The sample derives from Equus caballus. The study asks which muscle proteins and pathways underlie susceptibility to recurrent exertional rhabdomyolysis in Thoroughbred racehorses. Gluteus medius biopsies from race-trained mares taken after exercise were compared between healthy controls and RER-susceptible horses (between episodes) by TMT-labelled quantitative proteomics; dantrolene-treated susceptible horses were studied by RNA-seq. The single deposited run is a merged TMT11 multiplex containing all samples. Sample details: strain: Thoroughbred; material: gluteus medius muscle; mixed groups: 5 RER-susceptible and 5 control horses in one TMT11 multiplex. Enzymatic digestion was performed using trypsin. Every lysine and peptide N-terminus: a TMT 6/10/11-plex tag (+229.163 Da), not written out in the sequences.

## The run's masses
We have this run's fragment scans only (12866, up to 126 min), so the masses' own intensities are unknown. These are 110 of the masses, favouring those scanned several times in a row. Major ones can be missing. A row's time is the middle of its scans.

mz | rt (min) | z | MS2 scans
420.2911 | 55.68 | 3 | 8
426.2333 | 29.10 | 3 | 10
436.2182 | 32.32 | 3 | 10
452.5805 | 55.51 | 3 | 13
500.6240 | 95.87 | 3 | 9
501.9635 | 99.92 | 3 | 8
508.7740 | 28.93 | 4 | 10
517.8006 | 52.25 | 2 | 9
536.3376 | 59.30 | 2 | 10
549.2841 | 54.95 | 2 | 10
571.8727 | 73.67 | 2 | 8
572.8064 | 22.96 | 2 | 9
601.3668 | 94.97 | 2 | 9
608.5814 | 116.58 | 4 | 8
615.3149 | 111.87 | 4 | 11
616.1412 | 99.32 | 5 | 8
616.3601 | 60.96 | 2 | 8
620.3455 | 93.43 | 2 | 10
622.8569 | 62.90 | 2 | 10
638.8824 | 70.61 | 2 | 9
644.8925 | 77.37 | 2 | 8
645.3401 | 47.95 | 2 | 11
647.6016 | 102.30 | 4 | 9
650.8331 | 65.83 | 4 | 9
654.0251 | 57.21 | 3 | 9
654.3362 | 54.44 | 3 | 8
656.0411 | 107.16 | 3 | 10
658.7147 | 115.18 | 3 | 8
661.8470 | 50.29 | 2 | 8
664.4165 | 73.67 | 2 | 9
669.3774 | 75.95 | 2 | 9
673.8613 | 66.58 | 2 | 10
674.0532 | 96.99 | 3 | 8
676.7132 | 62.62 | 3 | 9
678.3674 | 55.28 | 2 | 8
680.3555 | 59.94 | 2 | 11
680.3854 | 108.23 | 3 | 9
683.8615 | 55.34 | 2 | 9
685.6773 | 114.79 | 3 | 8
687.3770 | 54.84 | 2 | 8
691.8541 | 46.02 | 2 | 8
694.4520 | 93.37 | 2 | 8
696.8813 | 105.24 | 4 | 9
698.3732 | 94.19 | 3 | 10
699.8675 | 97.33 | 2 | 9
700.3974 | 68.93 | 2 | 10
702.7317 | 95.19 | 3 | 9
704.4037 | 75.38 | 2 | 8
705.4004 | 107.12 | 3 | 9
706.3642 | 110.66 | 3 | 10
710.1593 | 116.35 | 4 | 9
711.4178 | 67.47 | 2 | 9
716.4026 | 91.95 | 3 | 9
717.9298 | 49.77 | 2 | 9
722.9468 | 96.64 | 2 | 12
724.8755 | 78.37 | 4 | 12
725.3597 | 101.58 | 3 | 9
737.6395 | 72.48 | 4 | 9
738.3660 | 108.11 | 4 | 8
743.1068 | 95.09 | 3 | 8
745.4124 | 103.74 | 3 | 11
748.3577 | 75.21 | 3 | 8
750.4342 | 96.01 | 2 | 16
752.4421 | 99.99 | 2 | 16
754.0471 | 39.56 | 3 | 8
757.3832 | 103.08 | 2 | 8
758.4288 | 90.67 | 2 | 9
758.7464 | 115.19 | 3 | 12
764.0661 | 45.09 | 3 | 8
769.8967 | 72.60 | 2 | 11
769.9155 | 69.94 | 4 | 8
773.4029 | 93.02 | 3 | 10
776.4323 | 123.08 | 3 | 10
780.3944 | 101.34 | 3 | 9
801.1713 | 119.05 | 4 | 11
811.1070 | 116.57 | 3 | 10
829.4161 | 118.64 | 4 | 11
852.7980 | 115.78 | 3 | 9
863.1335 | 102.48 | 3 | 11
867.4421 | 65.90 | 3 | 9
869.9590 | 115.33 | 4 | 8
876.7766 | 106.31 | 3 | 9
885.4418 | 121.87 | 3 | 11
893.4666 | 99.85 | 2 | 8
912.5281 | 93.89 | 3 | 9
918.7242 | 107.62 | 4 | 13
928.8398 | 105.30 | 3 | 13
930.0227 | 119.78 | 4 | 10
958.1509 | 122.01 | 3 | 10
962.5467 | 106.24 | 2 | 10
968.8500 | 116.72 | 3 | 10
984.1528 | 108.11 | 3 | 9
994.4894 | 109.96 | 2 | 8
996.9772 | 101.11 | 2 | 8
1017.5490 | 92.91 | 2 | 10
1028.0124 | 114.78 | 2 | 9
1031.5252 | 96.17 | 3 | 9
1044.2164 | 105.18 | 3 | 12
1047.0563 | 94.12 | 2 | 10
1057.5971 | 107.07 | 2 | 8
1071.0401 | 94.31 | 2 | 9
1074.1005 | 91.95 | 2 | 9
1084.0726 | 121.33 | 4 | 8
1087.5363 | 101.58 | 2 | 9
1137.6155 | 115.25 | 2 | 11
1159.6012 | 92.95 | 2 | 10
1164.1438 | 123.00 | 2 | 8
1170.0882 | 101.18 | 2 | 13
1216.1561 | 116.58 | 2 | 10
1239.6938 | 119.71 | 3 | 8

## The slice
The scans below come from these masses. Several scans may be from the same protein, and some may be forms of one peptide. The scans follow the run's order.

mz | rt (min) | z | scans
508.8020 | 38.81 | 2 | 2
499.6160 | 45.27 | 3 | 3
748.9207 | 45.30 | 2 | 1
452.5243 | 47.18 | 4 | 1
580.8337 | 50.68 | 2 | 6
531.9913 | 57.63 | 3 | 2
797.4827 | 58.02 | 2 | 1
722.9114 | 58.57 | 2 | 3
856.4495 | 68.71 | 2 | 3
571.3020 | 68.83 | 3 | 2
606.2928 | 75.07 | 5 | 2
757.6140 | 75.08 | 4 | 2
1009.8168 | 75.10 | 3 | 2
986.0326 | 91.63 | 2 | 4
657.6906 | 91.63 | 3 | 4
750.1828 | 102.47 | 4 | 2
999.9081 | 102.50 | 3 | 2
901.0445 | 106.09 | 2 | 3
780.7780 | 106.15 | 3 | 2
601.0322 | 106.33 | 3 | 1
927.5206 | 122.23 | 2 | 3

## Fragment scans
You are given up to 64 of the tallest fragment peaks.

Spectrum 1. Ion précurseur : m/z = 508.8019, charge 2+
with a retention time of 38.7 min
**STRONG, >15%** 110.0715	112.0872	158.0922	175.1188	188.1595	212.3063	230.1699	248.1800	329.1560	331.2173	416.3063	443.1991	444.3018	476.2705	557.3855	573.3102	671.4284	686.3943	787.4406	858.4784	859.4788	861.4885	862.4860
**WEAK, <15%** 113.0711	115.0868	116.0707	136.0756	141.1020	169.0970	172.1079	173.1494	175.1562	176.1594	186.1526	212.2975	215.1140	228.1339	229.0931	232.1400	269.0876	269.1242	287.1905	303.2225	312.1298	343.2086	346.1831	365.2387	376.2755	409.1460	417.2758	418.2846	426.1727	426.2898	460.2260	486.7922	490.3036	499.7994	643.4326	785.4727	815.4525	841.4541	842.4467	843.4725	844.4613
Best hit: TILNNGR - 99%
Source protein: Carbonic anhydrase 3 (CA3, P07450)
Labelled peaks:
imm. R-NH3 112.0872
y1-NH3 158.0922
y1 175.1188
y2-NH3 215.1140
tag ion 230.1699
y2 232.1400
a1 303.2225
y3-NH3 329.1560
b1 331.2173
y3 346.1831
a2 416.3063
b2-H2O 426.2898
y4-NH3 443.1991
b2 444.3018
y4 460.2260
prec-H2O²⁺ 499.7994
b3 557.3855
y5 573.3102
a4 643.4326
b4 671.4284
y6 686.3943
b5 785.4727

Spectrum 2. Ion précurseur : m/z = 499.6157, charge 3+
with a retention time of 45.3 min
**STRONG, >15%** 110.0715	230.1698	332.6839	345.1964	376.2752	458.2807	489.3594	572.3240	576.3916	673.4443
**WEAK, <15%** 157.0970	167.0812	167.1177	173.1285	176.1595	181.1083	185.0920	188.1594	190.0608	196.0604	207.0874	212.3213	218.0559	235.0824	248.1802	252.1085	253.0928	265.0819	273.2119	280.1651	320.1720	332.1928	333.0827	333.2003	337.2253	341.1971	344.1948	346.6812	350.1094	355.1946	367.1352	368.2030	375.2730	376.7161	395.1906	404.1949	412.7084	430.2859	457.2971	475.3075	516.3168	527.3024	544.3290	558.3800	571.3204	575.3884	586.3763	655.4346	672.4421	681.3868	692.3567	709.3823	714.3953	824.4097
Best hit: DINHDPSLK - 99%
Source protein: Carbonic anhydrase 3 (CA3, P07450)
Labelled peaks:
imm. H 110.0715
int PS-CO 157.0970
int PS-H2O 167.0812
int PS 185.0920
tag ion 230.1698
int NH 252.1085
int HD 253.0928
y4²⁺ 337.2253
b1 345.1964
b4-NH3²⁺ 346.6812
b4²⁺ 355.1946
int NHD 367.1352
y1 376.2752
b5-NH3²⁺ 404.1949
b5²⁺ 412.7084
a2 430.2859
b2 458.2807
y2 489.3594
a3 544.3290
y3-H2O 558.3800
b3 572.3240
y3 576.3916
y4-H2O 655.4346
y4 673.4443
a4 681.3868
b4-NH3 692.3567
b4 709.3823
b5 824.4097

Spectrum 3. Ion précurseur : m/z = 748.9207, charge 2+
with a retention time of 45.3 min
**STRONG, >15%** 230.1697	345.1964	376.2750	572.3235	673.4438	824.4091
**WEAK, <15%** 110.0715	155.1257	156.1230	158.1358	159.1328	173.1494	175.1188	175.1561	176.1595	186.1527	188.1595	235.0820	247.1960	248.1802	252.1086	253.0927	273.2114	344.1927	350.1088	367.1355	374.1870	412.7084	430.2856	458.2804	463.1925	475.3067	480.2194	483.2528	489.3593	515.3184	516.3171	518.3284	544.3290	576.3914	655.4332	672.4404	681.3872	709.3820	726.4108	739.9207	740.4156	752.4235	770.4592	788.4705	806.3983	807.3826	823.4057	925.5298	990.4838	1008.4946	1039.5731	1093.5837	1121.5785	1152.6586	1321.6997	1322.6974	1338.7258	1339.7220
The same neutral mass as scan 2, in a different charge state and at about the same time. The peaks in common include scan 2's b3, b4, b5, b5²⁺, y1, y2, y3 and y4.
Best hit: DINHDPSLK - 99%
Source protein: Carbonic anhydrase 3 (CA3, P07450)
Labelled peaks:
imm. H 110.0715
tag ion 230.1697
int NH 252.1086
int HD 253.0927
b1 345.1964
int NHD 367.1355
y1 376.2750
b5²⁺ 412.7084
a2 430.2856
b2 458.2804
int INHD 480.2194
y2 489.3593
a3 544.3290
b3 572.3235
y3 576.3914
y4-H2O 655.4332
y4 673.4438
a4 681.3872
b4 709.3820
prec-H2O²⁺ 739.9207
prec-NH3²⁺ 740.4156
y5-H2O 770.4592
y5 788.4705
b5-H2O 806.3983
b5-NH3 807.3826
b5 824.4091
y6 925.5298
b7-H2O 990.4838
b7 1008.4946
y7 1039.5731
a8 1093.5837
b8 1121.5785
y8 1152.6586

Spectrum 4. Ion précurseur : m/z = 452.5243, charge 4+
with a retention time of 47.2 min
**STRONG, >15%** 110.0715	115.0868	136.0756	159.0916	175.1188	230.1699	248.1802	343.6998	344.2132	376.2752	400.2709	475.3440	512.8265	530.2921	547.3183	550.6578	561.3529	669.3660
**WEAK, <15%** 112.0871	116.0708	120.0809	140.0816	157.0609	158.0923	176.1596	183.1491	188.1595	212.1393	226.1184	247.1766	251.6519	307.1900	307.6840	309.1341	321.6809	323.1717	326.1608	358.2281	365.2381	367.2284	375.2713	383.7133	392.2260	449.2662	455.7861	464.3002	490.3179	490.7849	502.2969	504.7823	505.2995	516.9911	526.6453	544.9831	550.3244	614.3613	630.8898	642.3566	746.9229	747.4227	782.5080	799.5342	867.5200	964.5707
Best hit: NWRPPQPLKGR - 99%
Source protein: Carbonic anhydrase 3 (CA3, P07450)
Labelled peaks:
imm. R-NH3 112.0871
y1-NH3 158.0923
imm. W 159.0916
y1 175.1188
tag ion 230.1699
int PPQ 323.1717
b3²⁺ 343.6998
b1 344.2132
b4-NH3²⁺ 383.7133
b4²⁺ 392.2260
y5²⁺ 400.2709
y6-NH3²⁺ 455.7861
y6²⁺ 464.3002
a2 502.2969
b6²⁺ 504.7823
y7²⁺ 512.8265
b2 530.2921
y8²⁺ 561.3529
y9-NH3²⁺ 630.8898
b3-NH3 669.3660
y5-NH3 782.5080
y5 799.5342

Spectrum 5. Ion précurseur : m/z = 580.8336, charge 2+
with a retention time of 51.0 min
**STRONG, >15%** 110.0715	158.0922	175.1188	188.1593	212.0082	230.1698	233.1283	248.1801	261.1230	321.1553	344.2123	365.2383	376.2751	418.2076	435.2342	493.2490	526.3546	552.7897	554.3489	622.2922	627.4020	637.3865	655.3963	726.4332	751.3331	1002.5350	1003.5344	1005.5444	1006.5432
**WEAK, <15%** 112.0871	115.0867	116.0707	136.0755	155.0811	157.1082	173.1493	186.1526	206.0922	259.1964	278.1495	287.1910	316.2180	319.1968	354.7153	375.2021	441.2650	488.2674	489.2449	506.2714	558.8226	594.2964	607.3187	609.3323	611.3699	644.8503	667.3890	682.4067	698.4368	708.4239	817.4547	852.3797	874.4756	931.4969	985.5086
Best hit: GGPLTAPYR - 99%
Source protein: Carbonic anhydrase 3 (CA3, P07450)
Labelled peaks:
imm. R-NH3 112.0871
imm. Y 136.0755
y1-H2O 157.1082
y1-NH3 158.0922
y1 175.1188
tag ion 230.1698
a1 259.1964
b1 287.1910
a2 316.2180
y2-NH3 321.1553
b2 344.2123
y3-NH3 418.2076
y3 435.2342
b3 441.2650
y4-NH3 489.2449
y4 506.2714
a4 526.3546
b4 554.3489
y5 607.3187
a5 627.4020
b5-H2O 637.3865
b5 655.3963
a6 698.4368
b6-H2O 708.4239
b6 726.4332
y7 817.4547
y8 874.4756

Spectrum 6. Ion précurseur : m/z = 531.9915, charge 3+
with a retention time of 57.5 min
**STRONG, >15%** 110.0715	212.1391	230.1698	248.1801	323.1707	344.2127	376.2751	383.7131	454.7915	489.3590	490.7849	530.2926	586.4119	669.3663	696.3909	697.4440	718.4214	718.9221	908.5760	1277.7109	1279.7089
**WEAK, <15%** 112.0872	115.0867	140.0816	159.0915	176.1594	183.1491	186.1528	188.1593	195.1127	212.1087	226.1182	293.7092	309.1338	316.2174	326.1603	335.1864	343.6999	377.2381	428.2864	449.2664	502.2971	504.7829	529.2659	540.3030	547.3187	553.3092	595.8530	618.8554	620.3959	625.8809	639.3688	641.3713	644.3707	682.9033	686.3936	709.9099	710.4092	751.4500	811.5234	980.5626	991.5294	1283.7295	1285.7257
Relative to scan 4, the neutral mass is about 213.12 Da lighter. The peaks in common include that scan's b1, b2, b3²⁺ and b6²⁺. Moved by the same mass, divided by the ion's charge: that scan's y5 to 586.4119 (y3 here), y5²⁺ to 293.7092 (y3²⁺ here), y8²⁺ to 454.7915 (y6²⁺ here).
Best hit: NWRPPQPLK - 99%
Source protein: Carbonic anhydrase 3 (CA3, P07450)
Labelled peaks:
imm. R-NH3 112.0872
imm. W 159.0915
int PP 195.1127
int PQ 226.1182
tag ion 230.1698
y3²⁺ 293.7092
a1 316.2174
int PPQ 323.1707
b3-NH3²⁺ 335.1864
b3²⁺ 343.6999
b1 344.2127
y1 376.2751
b4-NH3²⁺ 383.7131
y6²⁺ 454.7915
y2 489.3590
a2 502.2971
b6²⁺ 504.7829
b2 530.2926
b7²⁺ 553.3092
y3 586.4119
y8²⁺ 625.8809
b3-NH3 669.3663
b3 686.3936
y4-NH3 697.4440
y5 811.5234
y6 908.5760
b6-NH3 991.5294

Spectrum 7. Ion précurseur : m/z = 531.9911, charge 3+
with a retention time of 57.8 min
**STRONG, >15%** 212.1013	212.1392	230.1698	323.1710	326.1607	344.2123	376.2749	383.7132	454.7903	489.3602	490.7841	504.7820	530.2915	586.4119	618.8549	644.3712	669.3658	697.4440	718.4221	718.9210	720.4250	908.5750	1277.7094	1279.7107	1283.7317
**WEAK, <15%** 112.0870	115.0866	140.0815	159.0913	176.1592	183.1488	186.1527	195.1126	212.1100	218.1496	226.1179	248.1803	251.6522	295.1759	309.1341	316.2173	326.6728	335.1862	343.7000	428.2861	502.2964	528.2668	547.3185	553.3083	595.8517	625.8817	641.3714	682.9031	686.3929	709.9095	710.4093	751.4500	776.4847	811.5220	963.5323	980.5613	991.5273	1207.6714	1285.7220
The same precursor as scan 6 and at about the same time. Shared peaks include scan 6's b7²⁺, y1, y2, y3, y5, y6, y6²⁺ and y8²⁺.
Best hit: NWRPPQPLK - 99%
Source protein: Carbonic anhydrase 3 (CA3, P07450)
Labelled peaks:
imm. R-NH3 112.0870
imm. W 159.0913
int PP 195.1126
int PQ 226.1179
tag ion 230.1698
a1 316.2173
int PPQ 323.1710
b3-NH3²⁺ 335.1862
b3²⁺ 343.7000
b1 344.2123
y1 376.2749
b4-NH3²⁺ 383.7132
y6²⁺ 454.7903
y2 489.3602
a2 502.2964
b6²⁺ 504.7820
b2 530.2915
b7²⁺ 553.3083
y3 586.4119
y8²⁺ 625.8817
b3-NH3 669.3658
b3 686.3929
y4-NH3 697.4440
y5 811.5220
y6 908.5750
b6-NH3 991.5273

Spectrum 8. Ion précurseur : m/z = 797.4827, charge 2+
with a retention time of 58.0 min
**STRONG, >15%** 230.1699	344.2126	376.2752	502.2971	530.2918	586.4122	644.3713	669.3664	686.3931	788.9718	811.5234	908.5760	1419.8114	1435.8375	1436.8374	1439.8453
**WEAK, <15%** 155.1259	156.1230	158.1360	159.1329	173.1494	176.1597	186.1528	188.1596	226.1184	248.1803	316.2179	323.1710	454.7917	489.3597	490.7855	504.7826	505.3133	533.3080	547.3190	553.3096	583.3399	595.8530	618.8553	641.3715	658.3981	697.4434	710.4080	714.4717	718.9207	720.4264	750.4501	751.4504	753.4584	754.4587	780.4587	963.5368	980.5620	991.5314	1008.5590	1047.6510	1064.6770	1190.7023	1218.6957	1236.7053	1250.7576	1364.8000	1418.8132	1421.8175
The same neutral mass as scan 7, in a different charge state and at about the same time. Shared peaks include that scan's b6²⁺, b7²⁺, y1, y2, y3, y5, y6 and y6²⁺.
Best hit: NWRPPQPLK - 99%
Source protein: Carbonic anhydrase 3 (CA3, P07450)
Labelled peaks:
int PQ 226.1184
tag ion 230.1699
a1 316.2179
int PPQ 323.1710
b1 344.2126
y1 376.2752
y6²⁺ 454.7917
y2 489.3597
a2 502.2971
b6²⁺ 504.7826
b2 530.2918
int PPQPL 533.3080
b7²⁺ 553.3096
y3 586.4122
a3 658.3981
b3-NH3 669.3664
b3 686.3931
y4-NH3 697.4434
y4 714.4717
prec-NH3²⁺ 788.9718
y5 811.5234
y6 908.5760
a6 980.5620
b6-NH3 991.5314
b6 1008.5590
y7-NH3 1047.6510
y7 1064.6770
a8 1190.7023
b8 1218.6957
y8 1250.7576

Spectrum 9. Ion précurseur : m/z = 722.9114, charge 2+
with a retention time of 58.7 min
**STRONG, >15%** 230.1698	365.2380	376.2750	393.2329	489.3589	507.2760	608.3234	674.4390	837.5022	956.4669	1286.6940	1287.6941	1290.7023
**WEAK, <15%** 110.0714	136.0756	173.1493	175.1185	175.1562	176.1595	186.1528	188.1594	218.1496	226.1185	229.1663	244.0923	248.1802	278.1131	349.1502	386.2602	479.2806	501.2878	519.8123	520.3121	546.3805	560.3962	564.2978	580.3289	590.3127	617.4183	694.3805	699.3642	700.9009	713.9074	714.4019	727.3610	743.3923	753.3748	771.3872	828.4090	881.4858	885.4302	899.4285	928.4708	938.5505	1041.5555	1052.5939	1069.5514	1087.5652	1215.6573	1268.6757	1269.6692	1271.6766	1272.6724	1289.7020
Best hit: YNTYGGALK - 99%
Source protein: Carbonic anhydrase 3 (CA3, P07450)
Labelled peaks:
imm. Y 136.0756
tag ion 230.1698
int YGG 278.1131
int YGGA 349.1502
a1 365.2380
y1 376.2750
b1 393.2329
a2 479.2806
y2 489.3589
b2 507.2760
y3 560.3962
a3 580.3289
b3-H2O 590.3127
b3 608.3234
y4 617.4183
y5 674.4390
prec-H2O²⁺ 713.9074
prec-NH3²⁺ 714.4019
a4 743.3923
b4-H2O 753.3748
b4 771.3872
b5 828.4090
y6 837.5022
b6 885.4302
a7 928.4708
y7 938.5505
b7 956.4669
a8 1041.5555
y8 1052.5939
b8 1069.5514

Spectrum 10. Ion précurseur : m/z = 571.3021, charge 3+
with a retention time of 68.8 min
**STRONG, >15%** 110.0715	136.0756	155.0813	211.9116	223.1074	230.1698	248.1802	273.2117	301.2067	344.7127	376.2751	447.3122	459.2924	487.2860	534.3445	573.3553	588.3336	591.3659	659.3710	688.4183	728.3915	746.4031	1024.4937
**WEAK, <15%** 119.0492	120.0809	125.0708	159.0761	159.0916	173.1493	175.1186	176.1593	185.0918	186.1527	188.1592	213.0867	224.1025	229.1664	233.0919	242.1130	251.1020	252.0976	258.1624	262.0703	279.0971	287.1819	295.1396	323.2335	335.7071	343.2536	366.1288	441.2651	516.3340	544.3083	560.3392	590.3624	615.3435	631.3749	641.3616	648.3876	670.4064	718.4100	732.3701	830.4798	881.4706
Best hit: AWTASYDPGSAK - 99%
Source protein: Carbonic anhydrase 3 (CA3, P07450)
Labelled peaks:
imm. Y 136.0756
int PG 155.0813
int AS 159.0761
imm. W 159.0916
int DP-CO 185.0918
int DP 213.0867
int SY-CO 223.1074
int PGS-H2O 224.1025
tag ion 230.1698
int SY-H2O 233.0919
int PGS 242.1130
int SY 251.1020
a1 273.2117
int YD 279.0971
y4-H2O²⁺ 287.1819
b1 301.2067
y5-H2O²⁺ 335.7071
y5²⁺ 344.7127
int SYD 366.1288
y1 376.2751
y2 447.3122
a2 459.2924
b2 487.2860
y3-H2O 516.3340
y3 534.3445
a3 560.3392
y4-H2O 573.3553
b3 588.3336
y4 591.3659
a4 631.3749
b4-H2O 641.3616
b4 659.3710
y5-H2O 670.4064
y5 688.4183
a5 718.4100
b5-H2O 728.3915
b5 746.4031
b7 1024.4937

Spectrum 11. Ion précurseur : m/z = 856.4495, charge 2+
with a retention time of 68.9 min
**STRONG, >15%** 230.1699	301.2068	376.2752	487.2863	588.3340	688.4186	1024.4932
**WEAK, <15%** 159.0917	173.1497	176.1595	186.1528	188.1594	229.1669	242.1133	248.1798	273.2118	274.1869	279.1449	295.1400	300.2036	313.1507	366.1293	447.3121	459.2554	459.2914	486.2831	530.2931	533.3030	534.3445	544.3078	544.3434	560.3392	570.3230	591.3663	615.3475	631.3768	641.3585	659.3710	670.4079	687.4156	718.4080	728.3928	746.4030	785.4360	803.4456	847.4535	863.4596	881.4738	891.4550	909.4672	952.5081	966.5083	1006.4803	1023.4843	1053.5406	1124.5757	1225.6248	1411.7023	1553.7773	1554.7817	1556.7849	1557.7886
The same neutral mass as scan 10, at another charge and at about the same time. Recurring here: scan 10's b4, b5, b7, y1, y2, y3, y4 and y5.
Best hit: AWTASYDPGSAK - 99%
Source protein: Carbonic anhydrase 3 (CA3, P07450)
Labelled peaks:
imm. W 159.0917
tag ion 230.1699
int PGS 242.1133
a1 273.2118
b1 301.2068
int PGSA 313.1507
int SYD 366.1293
y1 376.2752
y2 447.3121
a2 459.2914
b2 487.2863
y3 534.3445
a3 560.3392
b3-H2O 570.3230
b3 588.3340
y4 591.3663
a4 631.3768
b4-H2O 641.3585
b4 659.3710
y5-H2O 670.4079
y5 688.4186
a5 718.4080
b5-H2O 728.3928
b5 746.4030
y6-H2O 785.4360
y6 803.4456
prec-H2O²⁺ 847.4535
a6 881.4738
b6-H2O 891.4550
b6 909.4672
y7 966.5083
b7-H2O 1006.4803
b7 1024.4932
y8 1053.5406
y9 1124.5757
y10 1225.6248
y11 1411.7023

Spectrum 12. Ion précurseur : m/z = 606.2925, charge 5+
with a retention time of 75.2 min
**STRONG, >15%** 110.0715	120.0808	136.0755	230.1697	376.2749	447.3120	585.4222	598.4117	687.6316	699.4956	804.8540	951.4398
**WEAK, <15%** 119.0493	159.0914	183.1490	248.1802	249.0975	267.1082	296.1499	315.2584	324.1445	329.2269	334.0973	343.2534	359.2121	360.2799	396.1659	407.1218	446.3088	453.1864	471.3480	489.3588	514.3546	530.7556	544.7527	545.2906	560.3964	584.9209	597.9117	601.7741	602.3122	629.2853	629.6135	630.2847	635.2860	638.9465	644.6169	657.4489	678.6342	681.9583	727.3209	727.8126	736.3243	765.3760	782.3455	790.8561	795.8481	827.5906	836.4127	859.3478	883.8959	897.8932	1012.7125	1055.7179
Best hit: EWGYADHNGPDHWHEFYPIAK - 99%
Source protein: Carbonic anhydrase 3 (CA3, P07450)
Labelled peaks:
imm. H 110.0715
imm. F 120.0808
imm. Y 136.0755
imm. W 159.0914
tag ion 230.1697
int HE-H2O 249.0975
int HE 267.1082
int HW-CO 296.1499
int HW 324.1445
y4²⁺ 329.2269
b1 359.2121
y1 376.2749
y2 447.3120
int WHE 453.1864
b7²⁺ 544.7527
b2 545.2906
y3 560.3964
b8²⁺ 601.7741
b3 602.3122
b9²⁺ 630.2847
b14³⁺ 644.6169
y4 657.4489
b15³⁺ 687.6316
b11-H2O²⁺ 727.3209
b11-NH3²⁺ 727.8126
b11²⁺ 736.3243
b4 765.3760
b12-H2O²⁺ 795.8481
b12²⁺ 804.8540
b5 836.4127
b13²⁺ 897.8932
b6 951.4398

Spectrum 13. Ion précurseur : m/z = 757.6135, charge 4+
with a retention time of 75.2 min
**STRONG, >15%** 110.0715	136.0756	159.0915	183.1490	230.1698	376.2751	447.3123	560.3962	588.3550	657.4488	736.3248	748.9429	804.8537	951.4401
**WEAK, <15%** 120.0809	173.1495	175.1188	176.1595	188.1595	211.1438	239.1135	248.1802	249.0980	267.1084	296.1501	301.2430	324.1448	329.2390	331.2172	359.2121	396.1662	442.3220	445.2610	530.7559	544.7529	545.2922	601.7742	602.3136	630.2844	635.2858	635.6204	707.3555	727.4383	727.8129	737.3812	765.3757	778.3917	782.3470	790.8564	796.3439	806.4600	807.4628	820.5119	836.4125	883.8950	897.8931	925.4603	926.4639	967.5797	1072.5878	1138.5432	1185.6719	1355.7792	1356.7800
Same neutral mass as scan 12, at another charge and at about the same time. The peaks in common include that scan's b9²⁺, b11²⁺, b12²⁺, b13²⁺, y1, y2, y3 and y4.
Best hit: EWGYADHNGPDHWHEFYPIAK - 99%
Source protein: Carbonic anhydrase 3 (CA3, P07450)
Labelled peaks:
imm. H 110.0715
imm. F 120.0809
imm. Y 136.0756
imm. W 159.0915
int PI-CO 183.1490
int PI 211.1438
tag ion 230.1698
int HE-CO 239.1135
int HE-H2O 249.0980
int HE 267.1084
int HW-CO 296.1501
int HW 324.1448
a1 331.2172
b1 359.2121
y1 376.2751
y2 447.3123
b7²⁺ 544.7529
b2 545.2922
y3 560.3962
b8²⁺ 601.7742
b3 602.3136
b9²⁺ 630.2844
y4 657.4488
b11-NH3²⁺ 727.8129
b11²⁺ 736.3248
a4 737.3812
b4 765.3757
b12-NH3²⁺ 796.3439
b12²⁺ 804.8537
y5 820.5119
b5 836.4125
b13²⁺ 897.8931
b6 951.4401
y6 967.5797
Apparently also in the isolation window: TNFDAFPDK (2+), giving b2 445.2610, y3 588.3550, b4 707.3555, b5 778.3917, y5 806.4600, b6 925.4603

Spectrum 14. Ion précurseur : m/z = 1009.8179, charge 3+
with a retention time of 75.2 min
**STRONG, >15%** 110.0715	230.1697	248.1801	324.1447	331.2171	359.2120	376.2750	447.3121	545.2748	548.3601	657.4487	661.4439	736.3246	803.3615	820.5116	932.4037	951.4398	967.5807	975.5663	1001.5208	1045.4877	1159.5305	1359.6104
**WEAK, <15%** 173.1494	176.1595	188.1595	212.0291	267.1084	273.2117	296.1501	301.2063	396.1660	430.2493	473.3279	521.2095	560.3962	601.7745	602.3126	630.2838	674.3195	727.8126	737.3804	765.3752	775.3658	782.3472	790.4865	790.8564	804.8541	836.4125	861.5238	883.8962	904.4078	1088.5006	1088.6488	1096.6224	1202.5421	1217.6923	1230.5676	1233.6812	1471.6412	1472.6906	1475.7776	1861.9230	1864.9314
Same neutral mass as scan 12, in a different charge state and at about the same time. Shared peaks include scan 12's b8²⁺, b9²⁺, b11²⁺, b12²⁺, y1, y2, y3 and y4.
Best hit: EWGYADHNGPDHWHEFYPIAK - 99%
Source protein: Carbonic anhydrase 3 (CA3, P07450)
Labelled peaks:
imm. H 110.0715
tag ion 230.1697
int HE 267.1084
int HW-CO 296.1501
int HW 324.1447
a1 331.2171
b1 359.2120
y1 376.2750
y2 447.3121
y3 560.3962
b8²⁺ 601.7745
b3 602.3126
b9²⁺ 630.2838
y4 657.4487
b11-NH3²⁺ 727.8126
b11²⁺ 736.3246
a4 737.3804
b4 765.3752
b12²⁺ 804.8541
y5 820.5116
b5 836.4125
b6 951.4398
y6 967.5807
b7 1088.5006
y7 1096.6224
b8 1202.5421
y8 1233.6812
b11 1471.6412
Apparently also in the isolation window: AEDEEEINAELTAK (2+), giving b2 430.2493, b3 545.2748, y3 548.3601, y4 661.4439, b4 674.3195, y5 790.4865, b5 803.3615, y6 861.5238, b6 932.4037, y7 975.5663, b7 1045.4877, y8 1088.6488, b8 1159.5305, y9 1217.6923, b9 1230.5676, b10 1359.6104, b11 1472.6906, y11 1475.7776

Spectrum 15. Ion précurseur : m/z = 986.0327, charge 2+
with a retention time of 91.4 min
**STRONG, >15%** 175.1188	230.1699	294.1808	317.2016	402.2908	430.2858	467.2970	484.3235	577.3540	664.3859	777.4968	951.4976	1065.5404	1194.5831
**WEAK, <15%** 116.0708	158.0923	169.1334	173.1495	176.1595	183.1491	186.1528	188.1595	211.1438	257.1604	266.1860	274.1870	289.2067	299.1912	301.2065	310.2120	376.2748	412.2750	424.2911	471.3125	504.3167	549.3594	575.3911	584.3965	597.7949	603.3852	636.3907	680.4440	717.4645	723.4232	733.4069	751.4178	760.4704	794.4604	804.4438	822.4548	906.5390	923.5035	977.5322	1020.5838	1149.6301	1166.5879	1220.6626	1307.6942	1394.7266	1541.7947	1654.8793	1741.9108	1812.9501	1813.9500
Best hit: SLFSSAENEPPVPLVR - 99%
Source protein: Carbonic anhydrase 3 (CA3, P07450)
Labelled peaks:
y1-NH3 158.0923
y1 175.1188
int PL-CO 183.1491
int PL 211.1438
tag ion 230.1699
y2-NH3 257.1604
y2 274.1870
a1 289.2067
int PPV 294.1808
int VPL 310.2120
b1 317.2016
a2 402.2908
b2-H2O 412.2750
b2 430.2858
y4-NH3 467.2970
y4 484.3235
int PPVPL 504.3167
a3 549.3594
b3 577.3540
int PPVPLV 603.3852
a4 636.3907
b4 664.3859
y6 680.4440
a5 723.4232
b5-H2O 733.4069
b5 751.4178
y7-NH3 760.4704
y7 777.4968
a6 794.4604
b6-H2O 804.4438
b6 822.4548
y8 906.5390
a7 923.5035
b7 951.4976
prec-NH3²⁺ 977.5322
y9 1020.5838
b8 1065.5404
y10 1149.6301
a9 1166.5879
b9 1194.5831
y11 1220.6626
y12 1307.6942
y13 1394.7266
y14 1541.7947
y15 1654.8793

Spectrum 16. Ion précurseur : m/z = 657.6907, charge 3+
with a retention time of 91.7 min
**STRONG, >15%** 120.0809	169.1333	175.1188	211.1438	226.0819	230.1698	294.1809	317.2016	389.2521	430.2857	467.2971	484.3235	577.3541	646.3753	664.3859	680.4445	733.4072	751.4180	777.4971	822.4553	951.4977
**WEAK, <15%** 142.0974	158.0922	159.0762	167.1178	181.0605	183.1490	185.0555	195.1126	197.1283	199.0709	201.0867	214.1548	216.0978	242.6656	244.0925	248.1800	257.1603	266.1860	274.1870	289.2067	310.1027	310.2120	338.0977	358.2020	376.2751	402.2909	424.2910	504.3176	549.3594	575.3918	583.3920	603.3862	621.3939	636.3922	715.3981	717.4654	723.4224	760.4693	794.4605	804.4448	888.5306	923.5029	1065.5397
Same neutral mass as scan 15, at another charge and at about the same time. Shared peaks include scan 15's b6, b7, b8, y1, y2, y4, y6 and y7.
Best hit: SLFSSAENEPPVPLVR - 99%
Source protein: Carbonic anhydrase 3 (CA3, P07450)
Labelled peaks:
imm. F 120.0809
y1-NH3 158.0922
int SA 159.0762
int PP-CO 167.1178
int PV-CO 169.1333
y1 175.1188
int PL-CO 183.1490
int PP 195.1126
int PV 197.1283
int AE 201.0867
int PL 211.1438
int EN-CO 216.0978
int EN-H2O 226.0819
tag ion 230.1698
y4²⁺ 242.6656
int EN 244.0925
y2-NH3 257.1603
y2 274.1870
a1 289.2067
int PPV 294.1809
int VPL 310.2120
b1 317.2016
y7²⁺ 389.2521
a2 402.2909
b2 430.2857
y4-NH3 467.2971
y4 484.3235
int PPVPL 504.3176
a3 549.3594
b3 577.3541
y5 583.3920
int PPVPLV 603.3862
a4 636.3922
b4-H2O 646.3753
b4 664.3859
y6 680.4445
a5 723.4224
b5-H2O 733.4072
b5 751.4180
y7-NH3 760.4693
y7 777.4971
a6 794.4605
b6-H2O 804.4448
b6 822.4553
y8-H2O 888.5306
a7 923.5029
b7 951.4977
b8 1065.5397

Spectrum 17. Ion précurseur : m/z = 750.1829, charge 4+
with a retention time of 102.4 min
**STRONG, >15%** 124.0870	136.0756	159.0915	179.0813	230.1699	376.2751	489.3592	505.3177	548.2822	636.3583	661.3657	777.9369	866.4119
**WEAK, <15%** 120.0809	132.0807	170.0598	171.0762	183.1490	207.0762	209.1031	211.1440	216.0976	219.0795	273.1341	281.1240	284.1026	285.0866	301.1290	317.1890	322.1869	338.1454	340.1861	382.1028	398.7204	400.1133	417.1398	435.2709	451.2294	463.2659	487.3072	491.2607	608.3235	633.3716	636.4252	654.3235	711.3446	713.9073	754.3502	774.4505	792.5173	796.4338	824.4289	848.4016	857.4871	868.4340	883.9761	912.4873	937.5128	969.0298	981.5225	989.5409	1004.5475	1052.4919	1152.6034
Against scan 9, the neutral mass is about 1552.89 Da heavier. Recurring here: that scan's b3, y1 and y2.
Best hit: YNTYGGALKQPDGIAVVGVFLK - 99%
Source protein: Carbonic anhydrase 3 (CA3, P07450)
Labelled peaks:
imm. F 120.0809
imm. Y 136.0756
tag ion 230.1699
y1 376.2751
y2 489.3592
b3 608.3235
y3 636.4252
b9²⁺ 713.9073
b10²⁺ 777.9369
y5 792.5173
b12²⁺ 883.9761
b13²⁺ 912.4873
b14²⁺ 969.0298
b15²⁺ 1004.5475

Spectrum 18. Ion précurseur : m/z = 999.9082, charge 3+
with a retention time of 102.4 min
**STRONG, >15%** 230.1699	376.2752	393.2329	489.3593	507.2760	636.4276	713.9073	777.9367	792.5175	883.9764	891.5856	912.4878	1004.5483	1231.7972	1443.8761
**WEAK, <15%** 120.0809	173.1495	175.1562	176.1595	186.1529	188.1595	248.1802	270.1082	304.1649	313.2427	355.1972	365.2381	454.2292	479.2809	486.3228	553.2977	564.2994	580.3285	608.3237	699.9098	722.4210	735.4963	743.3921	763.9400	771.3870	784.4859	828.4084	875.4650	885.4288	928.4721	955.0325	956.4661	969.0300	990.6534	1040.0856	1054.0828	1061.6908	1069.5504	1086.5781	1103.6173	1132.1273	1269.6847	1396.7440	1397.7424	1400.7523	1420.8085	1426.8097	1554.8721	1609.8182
The same neutral mass as scan 17, at another charge and at about the same time. Recurring here: that scan's b12²⁺, b13²⁺, b14²⁺, b15²⁺, y1, y2, y3 and y5.
Best hit: YNTYGGALKQPDGIAVVGVFLK - 99%
Source protein: Carbonic anhydrase 3 (CA3, P07450)
Labelled peaks:
imm. F 120.0809
tag ion 230.1699
int PDG 270.1082
int GVF 304.1649
a1 365.2381
y1 376.2752
b1 393.2329
int PDGIA 454.2292
a2 479.2809
int KQ 486.3228
y2 489.3593
b2 507.2760
int PDGIAV 553.2977
a3 580.3285
b3 608.3237
y3 636.4276
b9²⁺ 713.9073
y4 735.4963
a4 743.3921
b4 771.3870
b10²⁺ 777.9367
y5 792.5175
b5 828.4084
b12-NH3²⁺ 875.4650
b12²⁺ 883.9764
b6 885.4288
y6 891.5856
b13²⁺ 912.4878
a7 928.4721
b7 956.4661
b14²⁺ 969.0300
y7 990.6534
b15²⁺ 1004.5483
b16²⁺ 1054.0828
y8 1061.6908
b8 1069.5504
b17²⁺ 1103.6173
b18²⁺ 1132.1273
y10 1231.7972
b9 1426.8097
y12 1443.8761
b10 1554.8721

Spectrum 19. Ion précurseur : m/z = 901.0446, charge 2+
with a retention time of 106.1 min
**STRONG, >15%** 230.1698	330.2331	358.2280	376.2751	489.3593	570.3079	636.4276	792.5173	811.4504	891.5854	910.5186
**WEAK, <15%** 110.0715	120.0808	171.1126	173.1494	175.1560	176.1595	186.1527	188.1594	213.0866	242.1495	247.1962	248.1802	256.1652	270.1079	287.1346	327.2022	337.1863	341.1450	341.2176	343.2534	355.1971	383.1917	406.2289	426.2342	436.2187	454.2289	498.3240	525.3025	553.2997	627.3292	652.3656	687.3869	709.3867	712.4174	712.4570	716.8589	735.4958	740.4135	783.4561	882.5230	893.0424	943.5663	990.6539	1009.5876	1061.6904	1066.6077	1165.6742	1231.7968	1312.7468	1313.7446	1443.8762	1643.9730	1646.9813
Relative to scan 17, the neutral mass is about 1196.63 Da lighter. The peaks in common include scan 17's y1, y2, y3 and y5.
Best hit: QPDGIAVVGVFLK - 65%; alternatively QPDGLAVVGVFLK - 35%
Source protein: Carbonic anhydrase 3 (CA3, P07450)
Labelled peaks (best match):
imm. F 120.0808
int GI 171.1126
int PD 213.0866
tag ion 230.1698
int GIA 242.1495
int VVG 256.1652
int PDG 270.1079
int AVVG 327.2022
a1 330.2331
int GIAV 341.2176
b1 358.2280
y1 376.2751
int PDGI 383.1917
int PDGIA 454.2289
y2 489.3593
int PDGIAV 553.2997
b3 570.3079
b4 627.3292
y3 636.4276
a5 712.4174
y4 735.4958
b5 740.4135
a6 783.4561
y5 792.5173
b6 811.4504
a7 882.5230
y6 891.5854
b7 910.5186
y7 990.6539
b8 1009.5876
y8 1061.6904
b9 1066.6077
b10 1165.6742
y10 1231.7968
b11 1312.7468
b11 iso1 1313.7446
y12 1443.8762

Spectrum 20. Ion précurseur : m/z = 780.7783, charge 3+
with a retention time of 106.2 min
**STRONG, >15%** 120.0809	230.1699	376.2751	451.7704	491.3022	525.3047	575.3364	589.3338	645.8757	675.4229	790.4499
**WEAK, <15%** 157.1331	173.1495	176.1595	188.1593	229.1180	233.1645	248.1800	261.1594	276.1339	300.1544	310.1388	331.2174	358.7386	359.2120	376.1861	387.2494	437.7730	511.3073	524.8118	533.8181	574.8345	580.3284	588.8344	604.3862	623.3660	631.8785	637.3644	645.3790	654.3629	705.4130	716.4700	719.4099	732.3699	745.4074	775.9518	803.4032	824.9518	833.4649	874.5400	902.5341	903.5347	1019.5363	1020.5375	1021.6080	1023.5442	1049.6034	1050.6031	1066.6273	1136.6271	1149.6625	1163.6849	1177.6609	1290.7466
Best hit: EKGEFQLFLDALDK - 99%
Source protein: Carbonic anhydrase 3 (CA3, P07450)
Labelled peaks:
imm. F 120.0809
int LD 229.1180
tag ion 230.1699
int LF-CO 233.1645
int LF 261.1594
int FQ 276.1339
int LDA 300.1544
a1 331.2174
b2²⁺ 358.7386
b1 359.2120
int FLD 376.1861
y1 376.2751
b3²⁺ 387.2494
b4²⁺ 451.7704
y2 491.3022
b5²⁺ 525.3047
b6-H2O²⁺ 580.3284
b6²⁺ 589.3338
y3 604.3862
b7-NH3²⁺ 637.3644
b7²⁺ 645.8757
y4 675.4229
b2 716.4700
b8²⁺ 719.4099
b9²⁺ 775.9518
y5 790.4499
b10-NH3²⁺ 824.9518
b10²⁺ 833.4649
a4 874.5400
b4 902.5341
y6 903.5347
a5 1021.6080
b5 1049.6034
y7 1050.6031
a6 1149.6625
y8 1163.6849
b6 1177.6609
b7 1290.7466

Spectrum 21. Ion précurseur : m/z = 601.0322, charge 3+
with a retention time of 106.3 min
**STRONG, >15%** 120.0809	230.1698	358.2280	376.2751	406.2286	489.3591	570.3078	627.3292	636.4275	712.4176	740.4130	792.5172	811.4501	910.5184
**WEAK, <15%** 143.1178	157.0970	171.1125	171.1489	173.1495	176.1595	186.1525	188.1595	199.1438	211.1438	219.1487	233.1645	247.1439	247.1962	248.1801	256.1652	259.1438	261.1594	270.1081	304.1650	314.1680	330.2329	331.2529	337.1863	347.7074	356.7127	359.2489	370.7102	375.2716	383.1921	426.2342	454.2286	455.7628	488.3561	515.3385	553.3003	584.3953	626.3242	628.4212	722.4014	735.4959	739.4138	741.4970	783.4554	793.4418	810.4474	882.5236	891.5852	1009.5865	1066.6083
Against scan 17, this peptide measures about 1196.63 Da lighter. Shared peaks include scan 17's y1, y2, y3 and y5.
Best hit: QPDGIAVVGVFLK - 65%; alternatively QPDGLAVVGVFLK - 35%
Source protein: Carbonic anhydrase 3 (CA3, P07450)
Labelled peaks (best match):
imm. F 120.0809
int GI-CO 143.1178
int VG 157.0970
int GI 171.1125
int VV-CO 171.1489
int VV 199.1438
int VF-CO 219.1487
tag ion 230.1698
int FL-CO 233.1645
int VF 247.1439
int VVG 256.1652
int FL 261.1594
int PDG 270.1081
int GVF 304.1650
a1 330.2329
b1 358.2280
y1-NH3 359.2489
y1 376.2751
int PDGI 383.1921
int PDGIA 454.2286
y2 489.3591
int PDGIAV 553.3003
b3 570.3078
b4 627.3292
y3 636.4275
a5 712.4176
b5-H2O 722.4014
y4 735.4959
b5 740.4130
a6 783.4554
y5 792.5172
b6-H2O 793.4418
b6 811.4501
a7 882.5236
y6 891.5852
b7 910.5184
b8 1009.5865
b9 1066.6083

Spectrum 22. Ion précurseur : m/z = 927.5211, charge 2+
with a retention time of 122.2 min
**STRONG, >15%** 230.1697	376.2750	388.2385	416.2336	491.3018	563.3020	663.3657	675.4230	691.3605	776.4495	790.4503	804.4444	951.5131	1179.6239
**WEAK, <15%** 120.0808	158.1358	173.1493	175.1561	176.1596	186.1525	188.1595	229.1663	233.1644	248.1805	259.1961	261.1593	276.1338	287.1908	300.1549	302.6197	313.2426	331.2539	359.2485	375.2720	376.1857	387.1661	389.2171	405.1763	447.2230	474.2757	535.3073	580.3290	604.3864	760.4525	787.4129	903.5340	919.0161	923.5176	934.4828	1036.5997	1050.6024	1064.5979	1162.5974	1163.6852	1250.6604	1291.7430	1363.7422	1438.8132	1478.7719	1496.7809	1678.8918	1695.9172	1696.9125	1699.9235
Against scan 20, the neutral mass is about 486.29 Da lighter. The peaks in common include that scan's y1, y2, y3, y4, y5, y6, y7 and y8. Shifted by that mass: that scan's b6 to 691.3605 (b4 here), b7 to 804.4444 (b5 here).
Best hit: GEFQLFLDALDK - 99%
Source protein: Carbonic anhydrase 3 (CA3, P07450)
Labelled peaks:
imm. F 120.0808
tag ion 230.1697
int LF-CO 233.1644
a1 259.1961
int LF 261.1593
int FQ 276.1338
b1 287.1908
int LDA 300.1549
y1-NH3 359.2485
int FLD 376.1857
y1 376.2750
int EFQ-H2O 387.1661
a2 388.2385
int FQL 389.2171
int EFQ 405.1763
b2 416.2336
int FLDA 447.2230
y2-NH3 474.2757
y2 491.3018
a3 535.3073
b3 563.3020
y3 604.3864
a4 663.3657
y4 675.4230
b4 691.3605
a5 776.4495
b5-NH3 787.4129
y5 790.4503
b5 804.4444
y6 903.5340
prec-NH3²⁺ 919.0161
a6 923.5176
b6-NH3 934.4828
b6 951.5131
a7 1036.5997
y7 1050.6024
b7 1064.5979
b8-NH3 1162.5974
y8 1163.6852
b8 1179.6239
b9 1250.6604
y9 1291.7430
b10 1363.7422
y10 1438.8132
b11 1478.7719

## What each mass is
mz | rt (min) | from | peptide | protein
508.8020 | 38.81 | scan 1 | TILNNGR | CA3
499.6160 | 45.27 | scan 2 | DINHDPSLK | CA3
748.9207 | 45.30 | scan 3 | DINHDPSLK | CA3
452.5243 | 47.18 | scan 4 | NWRPPQPLKGR | CA3
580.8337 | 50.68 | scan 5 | GGPLTAPYR | CA3
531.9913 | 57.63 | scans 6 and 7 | NWRPPQPLK | CA3
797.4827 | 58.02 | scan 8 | NWRPPQPLK | CA3
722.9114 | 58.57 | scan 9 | YNTYGGALK | CA3
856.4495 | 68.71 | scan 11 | AWTASYDPGSAK | CA3
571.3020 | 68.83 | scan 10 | AWTASYDPGSAK | CA3
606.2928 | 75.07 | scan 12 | EWGYADHNGPDHWHEFYPIAK | CA3
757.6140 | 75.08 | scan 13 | EWGYADHNGPDHWHEFYPIAK | CA3
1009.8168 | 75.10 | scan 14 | EWGYADHNGPDHWHEFYPIAK | CA3
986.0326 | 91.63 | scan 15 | SLFSSAENEPPVPLVR | CA3
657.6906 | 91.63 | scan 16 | SLFSSAENEPPVPLVR | CA3
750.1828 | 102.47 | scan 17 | YNTYGGALKQPDGIAVVGVFLK | CA3
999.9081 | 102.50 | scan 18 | YNTYGGALKQPDGIAVVGVFLK | CA3
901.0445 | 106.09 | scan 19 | QPDGIAVVGVFLK (I or L uncertain) | CA3
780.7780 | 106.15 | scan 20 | EKGEFQLFLDALDK | CA3
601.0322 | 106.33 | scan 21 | QPDGIAVVGVFLK (I or L uncertain) | CA3
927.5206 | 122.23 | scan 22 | GEFQLFLDALDK | CA3

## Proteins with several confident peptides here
- Scans 1, 2, 3, 4, 5, 6, 7, 8, 9, 10, 11, 12, 13, 14, 15, 16, 17, 18, 19, 20, 21 and 22: 13 peptides of Carbonic anhydrase 3 (CA3, P07450). These scans cover residues 4-24, 37-64, 81-89, 127-148, 152-165 and 227-253 of its 260 residues.